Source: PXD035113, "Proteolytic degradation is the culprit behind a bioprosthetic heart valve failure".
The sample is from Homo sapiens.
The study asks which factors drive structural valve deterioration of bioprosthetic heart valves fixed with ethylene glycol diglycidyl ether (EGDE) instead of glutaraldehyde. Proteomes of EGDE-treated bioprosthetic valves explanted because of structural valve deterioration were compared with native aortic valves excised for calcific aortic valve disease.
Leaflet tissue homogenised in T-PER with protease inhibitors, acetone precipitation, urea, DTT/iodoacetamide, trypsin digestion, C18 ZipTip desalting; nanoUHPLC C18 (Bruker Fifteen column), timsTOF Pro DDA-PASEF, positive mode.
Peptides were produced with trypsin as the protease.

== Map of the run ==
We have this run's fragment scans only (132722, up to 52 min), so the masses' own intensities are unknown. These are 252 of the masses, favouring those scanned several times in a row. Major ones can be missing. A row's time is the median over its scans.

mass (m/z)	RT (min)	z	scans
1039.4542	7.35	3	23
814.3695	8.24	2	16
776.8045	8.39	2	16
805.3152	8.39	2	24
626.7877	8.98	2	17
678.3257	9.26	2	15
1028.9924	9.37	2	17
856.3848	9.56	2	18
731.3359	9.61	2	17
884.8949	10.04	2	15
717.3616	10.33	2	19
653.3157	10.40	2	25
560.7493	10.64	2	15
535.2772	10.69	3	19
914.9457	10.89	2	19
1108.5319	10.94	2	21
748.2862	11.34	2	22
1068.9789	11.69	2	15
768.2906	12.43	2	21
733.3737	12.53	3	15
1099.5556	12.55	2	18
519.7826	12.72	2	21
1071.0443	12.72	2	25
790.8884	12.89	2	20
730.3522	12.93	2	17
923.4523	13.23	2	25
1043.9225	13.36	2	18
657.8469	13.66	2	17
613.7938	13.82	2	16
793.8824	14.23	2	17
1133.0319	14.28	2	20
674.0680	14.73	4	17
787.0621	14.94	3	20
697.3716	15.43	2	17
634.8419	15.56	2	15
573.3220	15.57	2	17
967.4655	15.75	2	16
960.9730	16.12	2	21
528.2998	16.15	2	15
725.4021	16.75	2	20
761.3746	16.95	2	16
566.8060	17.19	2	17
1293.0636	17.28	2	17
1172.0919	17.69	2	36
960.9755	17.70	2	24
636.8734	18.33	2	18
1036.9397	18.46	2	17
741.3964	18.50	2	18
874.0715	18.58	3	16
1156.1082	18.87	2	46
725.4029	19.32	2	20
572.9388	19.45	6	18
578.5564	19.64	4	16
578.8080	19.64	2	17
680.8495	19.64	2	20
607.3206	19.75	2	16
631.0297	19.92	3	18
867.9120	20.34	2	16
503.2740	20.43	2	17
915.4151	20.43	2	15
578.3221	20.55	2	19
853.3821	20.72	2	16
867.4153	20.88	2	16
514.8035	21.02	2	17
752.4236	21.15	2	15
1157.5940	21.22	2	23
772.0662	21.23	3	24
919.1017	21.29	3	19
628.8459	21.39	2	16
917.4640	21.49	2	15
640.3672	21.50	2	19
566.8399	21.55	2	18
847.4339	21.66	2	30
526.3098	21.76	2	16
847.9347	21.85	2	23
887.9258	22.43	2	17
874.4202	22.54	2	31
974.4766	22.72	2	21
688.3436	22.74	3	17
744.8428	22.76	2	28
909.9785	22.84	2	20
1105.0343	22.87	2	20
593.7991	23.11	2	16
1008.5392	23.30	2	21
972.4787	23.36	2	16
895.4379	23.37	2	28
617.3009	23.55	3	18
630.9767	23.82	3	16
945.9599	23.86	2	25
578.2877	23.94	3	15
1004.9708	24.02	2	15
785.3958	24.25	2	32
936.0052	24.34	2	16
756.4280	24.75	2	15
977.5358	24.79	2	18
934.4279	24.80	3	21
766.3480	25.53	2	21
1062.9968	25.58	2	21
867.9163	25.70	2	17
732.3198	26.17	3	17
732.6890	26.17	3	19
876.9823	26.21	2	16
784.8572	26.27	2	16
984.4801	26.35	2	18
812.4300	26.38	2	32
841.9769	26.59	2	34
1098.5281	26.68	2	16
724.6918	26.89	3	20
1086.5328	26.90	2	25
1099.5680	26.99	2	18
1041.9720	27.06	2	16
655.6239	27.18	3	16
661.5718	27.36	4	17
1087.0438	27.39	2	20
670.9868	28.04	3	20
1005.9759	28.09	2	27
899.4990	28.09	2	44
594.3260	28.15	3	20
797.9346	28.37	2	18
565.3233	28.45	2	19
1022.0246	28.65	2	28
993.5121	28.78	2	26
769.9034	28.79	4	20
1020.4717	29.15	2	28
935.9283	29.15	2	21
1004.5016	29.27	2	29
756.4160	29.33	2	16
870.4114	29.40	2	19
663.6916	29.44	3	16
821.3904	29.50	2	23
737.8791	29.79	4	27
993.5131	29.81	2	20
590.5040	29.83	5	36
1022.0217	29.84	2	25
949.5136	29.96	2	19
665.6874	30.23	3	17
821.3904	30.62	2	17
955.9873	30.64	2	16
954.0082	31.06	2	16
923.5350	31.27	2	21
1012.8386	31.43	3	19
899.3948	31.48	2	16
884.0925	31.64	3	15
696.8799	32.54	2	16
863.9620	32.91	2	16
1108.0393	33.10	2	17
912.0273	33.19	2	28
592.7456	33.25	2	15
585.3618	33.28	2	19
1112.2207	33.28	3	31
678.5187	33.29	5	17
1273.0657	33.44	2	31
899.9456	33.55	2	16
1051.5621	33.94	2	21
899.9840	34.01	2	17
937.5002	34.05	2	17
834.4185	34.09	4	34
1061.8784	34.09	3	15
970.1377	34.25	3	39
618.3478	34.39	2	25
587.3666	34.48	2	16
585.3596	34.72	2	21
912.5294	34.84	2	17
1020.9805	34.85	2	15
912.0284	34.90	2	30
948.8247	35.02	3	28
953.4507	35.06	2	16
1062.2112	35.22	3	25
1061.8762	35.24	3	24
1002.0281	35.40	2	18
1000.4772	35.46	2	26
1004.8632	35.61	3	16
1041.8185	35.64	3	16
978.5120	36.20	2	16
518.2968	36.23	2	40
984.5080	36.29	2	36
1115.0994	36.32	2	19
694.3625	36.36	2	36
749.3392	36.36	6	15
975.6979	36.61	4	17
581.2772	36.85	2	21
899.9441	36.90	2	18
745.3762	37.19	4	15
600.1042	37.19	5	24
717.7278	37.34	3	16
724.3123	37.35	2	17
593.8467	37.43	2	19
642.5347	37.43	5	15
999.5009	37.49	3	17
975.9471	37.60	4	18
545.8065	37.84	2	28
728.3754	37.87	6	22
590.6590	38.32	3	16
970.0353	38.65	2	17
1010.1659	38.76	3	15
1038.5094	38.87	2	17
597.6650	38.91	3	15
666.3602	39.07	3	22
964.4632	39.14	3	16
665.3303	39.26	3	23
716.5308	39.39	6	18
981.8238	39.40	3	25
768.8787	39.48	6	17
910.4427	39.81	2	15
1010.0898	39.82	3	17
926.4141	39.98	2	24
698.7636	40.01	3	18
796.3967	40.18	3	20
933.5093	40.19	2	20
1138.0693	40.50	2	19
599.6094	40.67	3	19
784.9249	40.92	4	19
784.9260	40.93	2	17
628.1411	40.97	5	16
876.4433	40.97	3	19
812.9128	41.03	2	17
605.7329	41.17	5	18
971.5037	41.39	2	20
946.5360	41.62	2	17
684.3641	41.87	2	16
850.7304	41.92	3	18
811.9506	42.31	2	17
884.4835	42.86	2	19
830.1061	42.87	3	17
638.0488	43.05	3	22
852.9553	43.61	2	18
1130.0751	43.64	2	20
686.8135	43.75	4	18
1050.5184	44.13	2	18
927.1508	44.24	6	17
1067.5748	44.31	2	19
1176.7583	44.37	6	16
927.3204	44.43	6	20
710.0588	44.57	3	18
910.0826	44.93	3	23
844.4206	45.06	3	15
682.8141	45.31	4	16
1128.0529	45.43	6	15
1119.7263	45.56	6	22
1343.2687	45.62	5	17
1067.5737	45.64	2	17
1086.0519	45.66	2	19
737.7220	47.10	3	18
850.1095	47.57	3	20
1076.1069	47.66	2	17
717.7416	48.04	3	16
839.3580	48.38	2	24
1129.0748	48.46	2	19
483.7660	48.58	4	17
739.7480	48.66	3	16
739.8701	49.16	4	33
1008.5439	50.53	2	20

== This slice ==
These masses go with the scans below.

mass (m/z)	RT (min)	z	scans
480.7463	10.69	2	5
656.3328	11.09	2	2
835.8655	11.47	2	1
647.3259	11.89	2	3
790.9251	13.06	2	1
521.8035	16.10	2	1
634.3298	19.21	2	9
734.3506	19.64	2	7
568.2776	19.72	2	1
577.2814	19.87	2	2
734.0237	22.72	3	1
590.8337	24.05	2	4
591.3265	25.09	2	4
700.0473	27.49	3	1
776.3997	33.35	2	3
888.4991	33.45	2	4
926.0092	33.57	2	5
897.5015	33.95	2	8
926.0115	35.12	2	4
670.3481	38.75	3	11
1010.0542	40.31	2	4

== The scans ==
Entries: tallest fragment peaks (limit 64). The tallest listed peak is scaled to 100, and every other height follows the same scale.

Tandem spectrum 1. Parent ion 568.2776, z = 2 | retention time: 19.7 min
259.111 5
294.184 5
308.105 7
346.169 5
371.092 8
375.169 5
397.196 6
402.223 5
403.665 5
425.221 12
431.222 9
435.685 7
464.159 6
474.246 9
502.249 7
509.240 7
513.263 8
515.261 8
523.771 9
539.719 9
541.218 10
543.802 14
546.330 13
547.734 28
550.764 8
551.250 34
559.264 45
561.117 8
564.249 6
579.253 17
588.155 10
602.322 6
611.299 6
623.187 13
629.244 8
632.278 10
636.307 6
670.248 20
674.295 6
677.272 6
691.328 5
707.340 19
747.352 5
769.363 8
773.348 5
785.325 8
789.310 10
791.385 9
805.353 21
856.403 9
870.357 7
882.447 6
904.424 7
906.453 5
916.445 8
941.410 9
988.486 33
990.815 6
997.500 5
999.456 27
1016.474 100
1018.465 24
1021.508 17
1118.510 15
Peak annotations: 636.307 is y5 | 707.340 is y6 | 988.486 is y9 | 259.111 is b2 | 789.310 is b7 | 559.264 is parent-18^2
First choice: FE(-h2o)GIAC(cam)EISK
Estimated confidence: likely
Competing matches: n/a

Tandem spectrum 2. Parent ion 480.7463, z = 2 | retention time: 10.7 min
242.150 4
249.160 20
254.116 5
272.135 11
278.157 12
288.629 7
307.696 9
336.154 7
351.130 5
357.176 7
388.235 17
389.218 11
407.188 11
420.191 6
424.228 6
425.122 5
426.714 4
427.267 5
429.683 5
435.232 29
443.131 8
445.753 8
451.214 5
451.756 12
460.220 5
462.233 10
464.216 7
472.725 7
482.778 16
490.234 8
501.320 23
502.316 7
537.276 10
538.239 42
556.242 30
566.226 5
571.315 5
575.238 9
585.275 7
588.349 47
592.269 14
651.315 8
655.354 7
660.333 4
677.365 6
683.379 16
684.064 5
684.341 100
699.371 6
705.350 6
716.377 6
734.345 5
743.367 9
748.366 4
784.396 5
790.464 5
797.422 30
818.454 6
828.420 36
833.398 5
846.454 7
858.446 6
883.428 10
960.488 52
Peak annotations: 278.157 is y2 | 556.242 is y4 | 684.341 is y5 | 797.422 is y6 | 538.239 is y4-18 | 249.160 is a2 | 960.488 is parent
First choice: YIKDYMK
Estimated confidence: very likely
Competing matches: n/a

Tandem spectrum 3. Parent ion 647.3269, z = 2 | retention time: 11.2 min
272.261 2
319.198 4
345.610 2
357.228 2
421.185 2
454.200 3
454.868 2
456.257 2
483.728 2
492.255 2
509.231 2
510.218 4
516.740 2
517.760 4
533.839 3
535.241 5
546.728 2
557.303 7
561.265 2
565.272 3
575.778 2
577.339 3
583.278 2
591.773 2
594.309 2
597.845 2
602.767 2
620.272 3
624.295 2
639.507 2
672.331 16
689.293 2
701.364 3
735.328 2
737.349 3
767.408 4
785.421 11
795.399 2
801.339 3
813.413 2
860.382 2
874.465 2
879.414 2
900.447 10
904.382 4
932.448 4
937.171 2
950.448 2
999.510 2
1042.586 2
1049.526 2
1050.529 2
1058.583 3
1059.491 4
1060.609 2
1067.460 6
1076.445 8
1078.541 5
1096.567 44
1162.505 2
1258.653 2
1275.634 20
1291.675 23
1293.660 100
Peak annotations: 319.198 is y3 | 456.257 is y4 | 557.303 is y5 | 672.331 is y6 | 785.421 is y7 | 900.447 is y8 | 999.510 is y9 | 1096.567 is y10 | 509.231 is b5 | 737.349 is b7 | 767.408 is y7-18 | 1078.541 is y10-18 | 1059.491 is b10-17 | 565.272 is b11-18^2
First choice: QS(-h2o)PVDIDTHTAK
Estimated confidence: very likely
Competing matches: n/a

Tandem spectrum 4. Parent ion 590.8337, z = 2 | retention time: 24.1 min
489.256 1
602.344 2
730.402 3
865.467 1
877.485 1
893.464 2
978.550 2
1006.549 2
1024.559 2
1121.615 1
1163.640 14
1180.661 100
Peak annotations: 877.485 is y7 | 1024.559 is y8 | 489.256 is b4 | 602.344 is b5 | 730.402 is b6 | 893.464 is b7 | 1006.549 is b8 | 865.467 is a7 | 978.550 is a8 | 1180.661 is parent
First choice: RFNALQYLR
Estimated confidence: very likely
Competing matches: n/a

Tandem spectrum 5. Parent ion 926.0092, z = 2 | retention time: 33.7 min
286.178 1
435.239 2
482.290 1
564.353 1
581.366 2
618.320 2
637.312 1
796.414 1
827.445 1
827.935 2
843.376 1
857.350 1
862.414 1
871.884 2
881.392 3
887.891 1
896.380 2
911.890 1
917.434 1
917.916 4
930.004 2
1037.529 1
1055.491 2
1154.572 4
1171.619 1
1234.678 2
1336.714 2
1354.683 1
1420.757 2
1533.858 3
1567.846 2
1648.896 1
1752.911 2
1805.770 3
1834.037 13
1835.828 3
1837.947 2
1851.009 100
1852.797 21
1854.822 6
Peak annotations: 917.434 is y7 | 286.178 is b3 | 1234.678 is b11 | 1420.757 is b12 | 1533.858 is b13 | 618.320 is y10-17^2 | 581.366 is b6-18 | 1851.009 is parent
First choice: VVSVLTVVHQD(cam)WLNGK
Estimated confidence: long shot
Competing matches: VVSVLTVVH(cam)QDWLNGK (long shot)
Same sequence; the site is what is uncertain.

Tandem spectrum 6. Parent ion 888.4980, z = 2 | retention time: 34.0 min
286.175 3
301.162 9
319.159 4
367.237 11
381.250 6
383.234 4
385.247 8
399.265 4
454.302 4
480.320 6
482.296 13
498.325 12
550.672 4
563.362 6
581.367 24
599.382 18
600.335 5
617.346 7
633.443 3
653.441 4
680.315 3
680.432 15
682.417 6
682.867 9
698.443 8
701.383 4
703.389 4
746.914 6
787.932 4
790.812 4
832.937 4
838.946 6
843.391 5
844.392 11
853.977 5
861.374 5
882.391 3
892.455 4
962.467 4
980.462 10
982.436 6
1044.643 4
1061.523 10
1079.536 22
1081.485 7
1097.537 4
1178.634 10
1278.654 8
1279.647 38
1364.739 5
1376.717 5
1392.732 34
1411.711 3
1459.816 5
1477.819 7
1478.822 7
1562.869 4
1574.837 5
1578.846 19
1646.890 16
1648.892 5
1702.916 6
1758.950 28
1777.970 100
Peak annotations: 617.346 is y5 | 1278.654 is y11 | 838.946 is y15^2 | 286.175 is b3 | 385.247 is b4 | 498.325 is b5 | 599.382 is b6 | 698.443 is b7 | 962.467 is y8-17 | 1061.523 is y9-17 | 367.237 is b4-18 | 480.320 is b5-18 | 581.367 is b6-18 | 680.432 is b7-18
First choice: VVSVLTVVHQD(-h2o)WLNGK
Estimated confidence: long shot
Competing matches: VVSVLT(-h2o)VVHQDWLNGK (long shot)
Same sequence; the site is what is uncertain.

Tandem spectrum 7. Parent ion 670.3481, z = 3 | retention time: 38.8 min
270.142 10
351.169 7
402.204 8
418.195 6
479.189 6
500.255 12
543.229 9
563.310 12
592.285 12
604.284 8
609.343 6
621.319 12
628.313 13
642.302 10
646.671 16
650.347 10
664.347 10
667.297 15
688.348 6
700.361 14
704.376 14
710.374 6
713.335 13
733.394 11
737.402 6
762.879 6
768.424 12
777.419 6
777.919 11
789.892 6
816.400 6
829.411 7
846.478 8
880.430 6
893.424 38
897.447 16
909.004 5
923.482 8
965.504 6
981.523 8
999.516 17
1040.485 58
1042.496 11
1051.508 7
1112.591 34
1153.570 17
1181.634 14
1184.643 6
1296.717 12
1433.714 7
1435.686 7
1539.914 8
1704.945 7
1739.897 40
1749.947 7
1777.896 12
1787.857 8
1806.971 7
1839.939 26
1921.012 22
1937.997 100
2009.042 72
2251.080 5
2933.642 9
Peak annotations: 563.310 is y5 | 700.361 is y6 | 829.411 is y7 | 999.516 is y9 | 500.255 is y9^2 | 1112.591 is y10 | 1296.717 is y12 | 777.419 is y14^2 | 1739.897 is y15 | 1937.997 is y17 | 646.671 is y17^3 | 270.142 is b3 | 713.335 is b6 | 897.447 is b8 | 704.376 is y13-17^2 | 880.430 is b8-17 | 664.347 is parent-18^3 | 2009.042 is parent | 777.919 is y14^2 isotope
First choice: APTWEQLALGLEHSETVK
Estimated confidence: near certain
Competing matches: n/a

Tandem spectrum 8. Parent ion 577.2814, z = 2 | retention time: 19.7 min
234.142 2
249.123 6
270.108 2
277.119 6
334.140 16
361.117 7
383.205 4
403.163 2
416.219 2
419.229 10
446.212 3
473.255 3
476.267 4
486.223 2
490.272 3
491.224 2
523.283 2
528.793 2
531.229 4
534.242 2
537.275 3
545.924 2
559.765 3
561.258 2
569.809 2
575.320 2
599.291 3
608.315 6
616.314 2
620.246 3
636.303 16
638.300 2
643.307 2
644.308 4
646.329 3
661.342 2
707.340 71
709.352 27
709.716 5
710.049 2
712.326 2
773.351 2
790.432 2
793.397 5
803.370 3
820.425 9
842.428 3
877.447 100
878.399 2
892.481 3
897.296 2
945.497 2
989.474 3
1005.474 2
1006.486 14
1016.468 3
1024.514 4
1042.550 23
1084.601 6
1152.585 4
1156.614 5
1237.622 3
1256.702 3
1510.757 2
Peak annotations: 234.142 is y2 | 476.267 is y4 | 636.303 is y5 | 707.340 is y6 | 820.425 is y7 | 877.447 is y8 | 1006.486 is y9 | 277.119 is b2 | 334.140 is b3 | 249.123 is a2 | 361.117 is internal AC(cam)E | 403.163 is internal C(cam)EI
First choice: FEGIAC(cam)EISK
Estimated confidence: near certain
Competing matches: n/a

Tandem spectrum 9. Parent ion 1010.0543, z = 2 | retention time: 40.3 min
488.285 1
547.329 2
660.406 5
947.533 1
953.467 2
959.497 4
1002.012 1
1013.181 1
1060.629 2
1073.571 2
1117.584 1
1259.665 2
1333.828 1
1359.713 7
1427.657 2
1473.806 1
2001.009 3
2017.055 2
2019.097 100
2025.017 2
Peak annotations: 959.497 is y9 | 1359.713 is y12 | 547.329 is b5 | 660.406 is b6 | 947.533 is b8 | 1060.629 is b9
First choice: SKFALITWIGENVSGLQR
Estimated confidence: toss-up
Competing matches: n/a

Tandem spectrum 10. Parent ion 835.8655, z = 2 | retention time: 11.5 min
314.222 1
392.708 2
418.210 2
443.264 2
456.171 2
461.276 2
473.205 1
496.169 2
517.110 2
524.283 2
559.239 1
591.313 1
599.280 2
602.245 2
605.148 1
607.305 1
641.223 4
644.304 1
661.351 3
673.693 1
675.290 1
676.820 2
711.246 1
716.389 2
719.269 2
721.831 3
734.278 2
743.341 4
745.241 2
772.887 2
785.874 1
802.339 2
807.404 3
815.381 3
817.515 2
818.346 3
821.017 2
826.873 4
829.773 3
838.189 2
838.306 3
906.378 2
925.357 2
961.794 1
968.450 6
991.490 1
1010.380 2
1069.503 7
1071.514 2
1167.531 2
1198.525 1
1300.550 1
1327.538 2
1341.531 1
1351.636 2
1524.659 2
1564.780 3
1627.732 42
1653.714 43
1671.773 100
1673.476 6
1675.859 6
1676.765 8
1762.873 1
Peak annotations: 461.276 is y4 | 661.351 is y6 | 968.450 is y8 | 1069.503 is y9 | 1198.525 is y10 | 473.205 is b4 | 602.245 is b5 | 1010.380 is b8 | 314.222 is y3-18 | 443.264 is y4-18 | 456.171 is b4-17 | 826.873 is parent-18^2
First choice: (carb)-ADDKETC(cam)FAEEGKK
Estimated confidence: long shot
Competing matches: ADDK(carb)ETC(cam)FAEEGKK (long shot)
Same sequence; the site is what is uncertain.

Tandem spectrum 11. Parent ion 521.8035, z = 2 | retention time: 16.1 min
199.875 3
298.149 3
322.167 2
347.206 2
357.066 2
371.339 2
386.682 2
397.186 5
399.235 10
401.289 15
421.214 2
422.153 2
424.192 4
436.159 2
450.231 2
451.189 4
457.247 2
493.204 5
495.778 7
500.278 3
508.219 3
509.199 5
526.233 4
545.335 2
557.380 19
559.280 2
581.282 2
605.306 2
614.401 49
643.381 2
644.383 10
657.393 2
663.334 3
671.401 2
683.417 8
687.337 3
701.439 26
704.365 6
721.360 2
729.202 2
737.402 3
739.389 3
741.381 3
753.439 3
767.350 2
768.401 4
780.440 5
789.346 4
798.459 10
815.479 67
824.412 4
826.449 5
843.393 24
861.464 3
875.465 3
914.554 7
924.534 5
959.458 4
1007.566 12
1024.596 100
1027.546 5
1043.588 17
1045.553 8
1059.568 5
Peak annotations: 401.289 is y3 | 557.380 is y5 | 614.401 is y6 | 701.439 is y7 | 815.479 is y8 | 914.554 is y9 | 683.417 is y7-18 | 798.459 is y8-17 | 399.235 is y8-18^2 | 526.233 is b6-17 | 737.402 is b8-18
First choice: QVNSGGVLLR
Estimated confidence: near certain
Competing matches: n/a

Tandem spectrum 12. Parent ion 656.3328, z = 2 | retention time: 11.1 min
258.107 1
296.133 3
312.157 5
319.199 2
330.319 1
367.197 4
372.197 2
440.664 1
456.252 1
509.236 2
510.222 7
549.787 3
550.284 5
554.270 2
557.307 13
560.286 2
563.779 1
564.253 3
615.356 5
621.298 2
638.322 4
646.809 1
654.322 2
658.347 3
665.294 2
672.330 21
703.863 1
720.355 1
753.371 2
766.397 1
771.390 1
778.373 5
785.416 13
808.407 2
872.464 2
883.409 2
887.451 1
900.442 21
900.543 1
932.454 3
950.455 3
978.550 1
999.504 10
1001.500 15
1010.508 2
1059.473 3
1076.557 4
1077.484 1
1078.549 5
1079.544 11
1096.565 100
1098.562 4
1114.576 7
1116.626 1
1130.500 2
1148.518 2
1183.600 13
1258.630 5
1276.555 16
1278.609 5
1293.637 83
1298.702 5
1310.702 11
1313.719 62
Against scan 3, the neutral mass is about 18.01 Da heavier. Recurring here: scan 3's y3, y4, y5, y6, y7, y8, y9 and y10.
Peak annotations: 319.199 is y3 | 456.252 is y4 | 557.307 is y5 | 672.330 is y6 | 785.416 is y7 | 900.442 is y8 | 999.504 is y9 | 1096.565 is y10 | 1183.600 is y11 | 654.322 is y6-18 | 883.409 is y8-17 | 1078.549 is y10-18 | 1079.544 is y10-17 | 509.236 is b5-18 | 510.222 is b5-17 | 1077.484 is b10-17 | 1148.518 is b11-17 | 312.157 is internal PVD
First choice: QSPVDIDTHTAK
Estimated confidence: near certain
Competing matches: n/a

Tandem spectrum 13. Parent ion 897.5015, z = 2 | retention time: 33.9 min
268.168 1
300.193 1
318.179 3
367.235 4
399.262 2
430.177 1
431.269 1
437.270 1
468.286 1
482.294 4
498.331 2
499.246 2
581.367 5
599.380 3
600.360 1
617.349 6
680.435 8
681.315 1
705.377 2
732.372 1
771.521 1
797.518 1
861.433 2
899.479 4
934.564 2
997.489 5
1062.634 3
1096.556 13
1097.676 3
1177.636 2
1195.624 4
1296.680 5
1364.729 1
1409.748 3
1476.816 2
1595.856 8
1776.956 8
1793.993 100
Peak annotations: 318.179 is y3 | 431.269 is y4 | 617.349 is y5 | 732.372 is y6 | 997.489 is y8 | 499.246 is y8^2 | 1096.556 is y9 | 1195.624 is y10 | 1296.680 is y11 | 1409.748 is y12 | 705.377 is y12^2 | 1595.856 is y14 | 498.331 is b5 | 599.380 is b6 | 797.518 is b8 | 934.564 is b9 | 1062.634 is b10 | 1476.816 is b13 | 268.168 is b3-18 | 367.235 is b4-18 | 581.367 is b6-18 | 680.435 is b7-18 | 1793.993 is parent | 300.193 is internal SVL | 399.262 is internal VSVL | 430.177 is internal QDW
First choice: VVSVLTVVHQDWLNGK
Estimated confidence: near certain
Competing matches: n/a

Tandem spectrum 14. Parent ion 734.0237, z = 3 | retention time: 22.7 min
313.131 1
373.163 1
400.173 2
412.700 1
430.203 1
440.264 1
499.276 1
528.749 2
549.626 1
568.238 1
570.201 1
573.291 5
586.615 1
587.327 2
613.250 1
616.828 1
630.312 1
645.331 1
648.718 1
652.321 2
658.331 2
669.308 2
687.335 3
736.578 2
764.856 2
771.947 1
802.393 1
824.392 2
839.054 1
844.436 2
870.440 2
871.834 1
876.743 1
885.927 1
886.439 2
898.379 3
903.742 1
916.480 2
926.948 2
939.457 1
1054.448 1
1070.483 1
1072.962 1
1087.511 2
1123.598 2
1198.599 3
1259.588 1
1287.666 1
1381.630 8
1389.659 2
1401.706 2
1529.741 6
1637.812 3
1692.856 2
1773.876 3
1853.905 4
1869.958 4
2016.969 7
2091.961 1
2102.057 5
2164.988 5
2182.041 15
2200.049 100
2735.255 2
Peak annotations: 573.291 is y4 | 687.335 is y5 | 824.392 is y6 | 412.700 is y6^2 | 528.749 is y8^2 | 1381.630 is y11 | 764.856 is y12^2 | 885.927 is y14^2 | 430.203 is b4 | 916.480 is b8 | 926.948 is y15-17^2 | 313.131 is b3-18 | 802.393 is b7-17 | 499.276 is b9-18^2 | 2200.049 is parent
First choice: GSWVNKFPVEMTHNHNFR
Estimated confidence: very likely
Competing matches: n/a

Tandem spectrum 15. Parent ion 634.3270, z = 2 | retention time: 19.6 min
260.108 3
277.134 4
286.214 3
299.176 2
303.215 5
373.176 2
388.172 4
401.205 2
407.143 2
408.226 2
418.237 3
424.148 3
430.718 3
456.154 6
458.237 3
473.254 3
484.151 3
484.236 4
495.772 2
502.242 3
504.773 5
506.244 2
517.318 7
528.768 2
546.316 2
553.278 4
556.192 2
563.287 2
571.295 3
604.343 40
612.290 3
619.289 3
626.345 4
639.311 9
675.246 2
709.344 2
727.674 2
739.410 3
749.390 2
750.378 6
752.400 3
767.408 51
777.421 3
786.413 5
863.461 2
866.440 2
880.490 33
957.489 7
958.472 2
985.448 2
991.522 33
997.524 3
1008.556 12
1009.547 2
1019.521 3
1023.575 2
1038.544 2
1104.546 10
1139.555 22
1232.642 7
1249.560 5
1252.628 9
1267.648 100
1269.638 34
Peak annotations: 303.215 is y2 | 418.237 is y3 | 517.318 is y4 | 604.343 is y5 | 767.408 is y6 | 880.490 is y7 | 1008.556 is y8 | 504.773 is y8^2 | 260.108 is b3 | 388.172 is b4 | 749.390 is y6-18 | 750.378 is y6-17 | 863.461 is y7-17 | 991.522 is y8-17 | 495.772 is y8-18^2 | 1267.648 is parent | 458.237 is internal SVDR
First choice: GAMQLYSVDRK
Estimated confidence: near certain
Competing matches: n/a

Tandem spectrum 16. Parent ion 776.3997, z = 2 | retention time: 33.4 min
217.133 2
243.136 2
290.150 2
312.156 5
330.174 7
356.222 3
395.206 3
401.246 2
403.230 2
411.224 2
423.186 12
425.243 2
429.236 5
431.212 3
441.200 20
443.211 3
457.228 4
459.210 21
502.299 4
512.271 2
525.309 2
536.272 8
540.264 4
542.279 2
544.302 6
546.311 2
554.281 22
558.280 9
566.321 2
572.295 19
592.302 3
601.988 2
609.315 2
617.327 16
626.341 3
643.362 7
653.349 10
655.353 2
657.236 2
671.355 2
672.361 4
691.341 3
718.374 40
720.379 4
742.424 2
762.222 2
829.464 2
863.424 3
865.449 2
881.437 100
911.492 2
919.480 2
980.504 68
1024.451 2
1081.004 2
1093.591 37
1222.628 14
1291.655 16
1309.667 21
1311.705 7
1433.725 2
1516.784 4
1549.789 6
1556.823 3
Peak annotations: 290.150 is y2 | 403.230 is y3 | 502.299 is y4 | 617.327 is y5 | 718.374 is y6 | 881.437 is y7 | 980.504 is y8 | 1093.591 is y9 | 1222.628 is y10 | 1309.667 is y11 | 243.136 is b2 | 459.210 is b4 | 572.295 is b5 | 671.355 is b6 | 863.424 is y7-18 | 1291.655 is y11-18 | 312.156 is b3-18 | 441.200 is b4-18 | 554.281 is b5-18 | 653.349 is b6-18 | 431.212 is a4 | 544.302 is a5 | 429.236 is internal SELV | 443.211 is internal DVLD
First choice: ELSELVYTDVLDR
Estimated confidence: near certain
Competing matches: n/a

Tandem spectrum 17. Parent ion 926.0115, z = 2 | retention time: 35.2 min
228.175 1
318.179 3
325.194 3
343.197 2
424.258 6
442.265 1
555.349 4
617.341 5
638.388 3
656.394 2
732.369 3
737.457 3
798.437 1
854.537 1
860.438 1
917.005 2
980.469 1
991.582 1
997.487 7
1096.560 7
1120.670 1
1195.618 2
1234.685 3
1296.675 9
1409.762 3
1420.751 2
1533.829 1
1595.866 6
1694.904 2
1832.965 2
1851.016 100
Compared with scan 13, this peptide measures about 57.02 Da heavier. The peaks in common include that scan's y5, y6, y8, y9, y10, y11, y12 and y14. Moved by the same mass: scan 13's b5 to 555.349, b6 to 656.394, b8 to 854.537, b9 to 991.582, b13 to 1533.829.
Peak annotations: 318.179 is y3 | 617.341 is y5 | 732.369 is y6 | 860.438 is y7 | 997.487 is y8 | 1096.560 is y9 | 1195.618 is y10 | 1296.675 is y11 | 1409.762 is y12 | 1595.866 is y14 | 798.437 is y14^2 | 1694.904 is y15 | 343.197 is b3 | 442.265 is b4 | 555.349 is b5 | 656.394 is b6 | 854.537 is b8 | 991.582 is b9 | 1234.685 is b11 | 1420.751 is b12 | 1533.829 is b13 | 980.469 is y8-17 | 424.258 is b4-18 | 638.388 is b6-18 | 737.457 is b7-18 | 228.175 is a2 | 917.005 is parent-18^2 | 1851.016 is parent
First choice: (cam)-VVSVLTVVHQDWLNGK
Estimated confidence: very likely
Competing matches: n/a

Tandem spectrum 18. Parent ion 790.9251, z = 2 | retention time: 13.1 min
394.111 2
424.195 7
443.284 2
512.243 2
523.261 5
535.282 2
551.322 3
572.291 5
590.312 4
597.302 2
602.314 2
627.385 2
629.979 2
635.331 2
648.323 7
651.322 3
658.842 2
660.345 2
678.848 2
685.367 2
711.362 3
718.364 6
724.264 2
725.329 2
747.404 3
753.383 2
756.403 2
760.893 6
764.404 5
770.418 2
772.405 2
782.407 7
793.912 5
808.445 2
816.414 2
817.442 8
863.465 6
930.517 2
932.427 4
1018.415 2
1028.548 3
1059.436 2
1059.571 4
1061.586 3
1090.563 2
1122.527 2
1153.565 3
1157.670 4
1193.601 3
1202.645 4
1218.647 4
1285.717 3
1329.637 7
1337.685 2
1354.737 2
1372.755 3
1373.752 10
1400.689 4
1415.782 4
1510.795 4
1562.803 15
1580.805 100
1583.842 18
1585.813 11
Peak annotations: 590.312 is y6 | 718.364 is y7 | 817.442 is y8 | 930.517 is y9 | 1157.670 is y11 | 1285.717 is y12 | 1372.755 is y13 | 424.195 is b4 | 523.261 is b5 | 651.322 is b6 | 764.404 is b7 | 863.465 is b8 | 1354.737 is y13-18 | 782.407 is parent-17^2
First choice: AHSQVQLVQSGAEVK
Estimated confidence: near certain
Competing matches: n/a

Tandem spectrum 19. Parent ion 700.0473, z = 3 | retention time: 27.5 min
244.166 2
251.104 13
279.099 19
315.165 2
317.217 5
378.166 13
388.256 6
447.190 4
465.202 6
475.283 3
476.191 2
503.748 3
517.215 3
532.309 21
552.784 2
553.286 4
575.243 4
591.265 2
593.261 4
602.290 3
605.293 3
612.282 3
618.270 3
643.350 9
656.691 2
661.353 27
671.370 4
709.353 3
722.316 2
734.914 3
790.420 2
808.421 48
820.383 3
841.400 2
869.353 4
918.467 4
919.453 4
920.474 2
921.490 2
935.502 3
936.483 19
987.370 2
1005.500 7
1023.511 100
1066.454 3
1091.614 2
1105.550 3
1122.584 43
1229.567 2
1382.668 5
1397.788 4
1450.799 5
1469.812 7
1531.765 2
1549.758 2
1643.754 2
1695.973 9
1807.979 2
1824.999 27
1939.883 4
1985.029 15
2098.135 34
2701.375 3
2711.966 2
Peak annotations: 388.256 is y3 | 1397.788 is y12 | 734.914 is y13^2 | 1695.973 is y15 | 1824.999 is y16 | 1985.029 is y17 | 517.215 is b4 | 1450.799 is y13-18 | 1807.979 is y16-17 | 612.282 is b5-18
First choice: LC(cam)ENIAGHLKDAQIFIQK
Estimated confidence: toss-up
Competing matches: LC(cam)ENIAGHLKDAQLFIQK (toss-up)
The sequence fits with Ile and with Leu.
Probable second peptide in the scan: DYVSQFEGSALGK, charge 2, m/z 700.84; its peaks: 279.099 is b2 | 317.217 is y3 | 378.166 is b3 | 465.202 is b4 | 532.309 is y6 | 593.261 is b5 | 661.353 is y7 | 808.421 is y8 | 936.483 is y9 | 1023.511 is y10 | 1122.584 is y11

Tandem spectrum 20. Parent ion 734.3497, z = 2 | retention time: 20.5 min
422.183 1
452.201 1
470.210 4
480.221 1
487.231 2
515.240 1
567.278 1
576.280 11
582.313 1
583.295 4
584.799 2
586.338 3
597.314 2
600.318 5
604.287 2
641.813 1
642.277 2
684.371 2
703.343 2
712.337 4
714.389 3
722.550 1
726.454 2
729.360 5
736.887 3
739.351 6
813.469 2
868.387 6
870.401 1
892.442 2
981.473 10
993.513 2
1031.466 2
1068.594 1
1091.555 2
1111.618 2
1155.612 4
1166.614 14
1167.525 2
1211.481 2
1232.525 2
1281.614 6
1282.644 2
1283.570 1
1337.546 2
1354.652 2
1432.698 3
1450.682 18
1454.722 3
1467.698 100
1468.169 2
Peak annotations: 576.280 is y5 | 739.351 is y6 | 868.387 is y7 | 981.473 is y8 | 1281.614 is y11 | 487.231 is b4 | 600.318 is b5 | 729.360 is b6 | 1091.555 is y9-18 | 470.210 is b4-17 | 582.313 is b5-18 | 583.295 is b5-17 | 712.337 is b6-17 | 1232.525 is b10-18 | 1467.698 is parent
First choice: WDGKLEYPTC(cam)AK
Estimated confidence: very likely
Competing matches: n/a

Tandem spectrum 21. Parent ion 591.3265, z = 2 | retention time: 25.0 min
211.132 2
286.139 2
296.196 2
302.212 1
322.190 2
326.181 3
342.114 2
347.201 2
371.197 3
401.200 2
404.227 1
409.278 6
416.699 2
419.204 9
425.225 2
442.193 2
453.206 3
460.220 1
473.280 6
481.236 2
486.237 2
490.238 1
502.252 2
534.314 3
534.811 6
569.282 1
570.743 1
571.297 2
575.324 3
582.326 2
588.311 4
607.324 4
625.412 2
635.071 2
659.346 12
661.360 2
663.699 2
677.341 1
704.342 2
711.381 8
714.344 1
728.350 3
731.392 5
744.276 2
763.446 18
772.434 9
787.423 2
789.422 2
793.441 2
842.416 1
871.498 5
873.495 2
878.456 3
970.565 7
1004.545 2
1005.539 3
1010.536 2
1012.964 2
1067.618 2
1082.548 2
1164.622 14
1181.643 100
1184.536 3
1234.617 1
Peak annotations: 763.446 is y6 | 878.456 is y7 | 419.204 is b3 | 490.238 is b4 | 731.392 is b6 | 401.200 is b3-18 | 714.344 is b6-17 | 582.326 is parent-18^2 | 1181.643 is parent
First choice: RFN(deam)ALQYLR
Estimated confidence: long shot
Competing matches: n/a

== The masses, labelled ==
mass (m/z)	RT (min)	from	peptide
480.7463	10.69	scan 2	YIKDYMK
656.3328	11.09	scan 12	QSPVDIDTHTAK
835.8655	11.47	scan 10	(carb)-ADDKETC(cam)FAEEGKK (only a guess)
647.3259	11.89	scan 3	QS(-h2o)PVDIDTHTAK
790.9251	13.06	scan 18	AHSQVQLVQSGAEVK
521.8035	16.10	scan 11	QVNSGGVLLR
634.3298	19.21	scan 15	GAMQLYSVDRK
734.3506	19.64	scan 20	WDGKLEYPTC(cam)AK
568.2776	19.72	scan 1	FE(-h2o)GIAC(cam)EISK (uncertain)
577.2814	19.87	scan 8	FEGIAC(cam)EISK
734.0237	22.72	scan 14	GSWVNKFPVEMTHNHNFR
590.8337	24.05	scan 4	RFNALQYLR
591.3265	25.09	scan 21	RFN(deam)ALQYLR (only a guess)
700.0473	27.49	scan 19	LC(cam)ENIAGHLKDAQIFIQK (I or L uncertain)
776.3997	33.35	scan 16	ELSELVYTDVLDR
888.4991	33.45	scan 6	VVSVLTVVHQD(-h2o)WLNGK (only a guess)
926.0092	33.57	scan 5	VVSVLTVVHQD(cam)WLNGK (only a guess)
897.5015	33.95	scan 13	VVSVLTVVHQDWLNGK
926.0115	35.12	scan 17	(cam)-VVSVLTVVHQDWLNGK
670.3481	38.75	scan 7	APTWEQLALGLEHSETVK
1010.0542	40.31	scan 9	SKFALITWIGENVSGLQR (uncertain)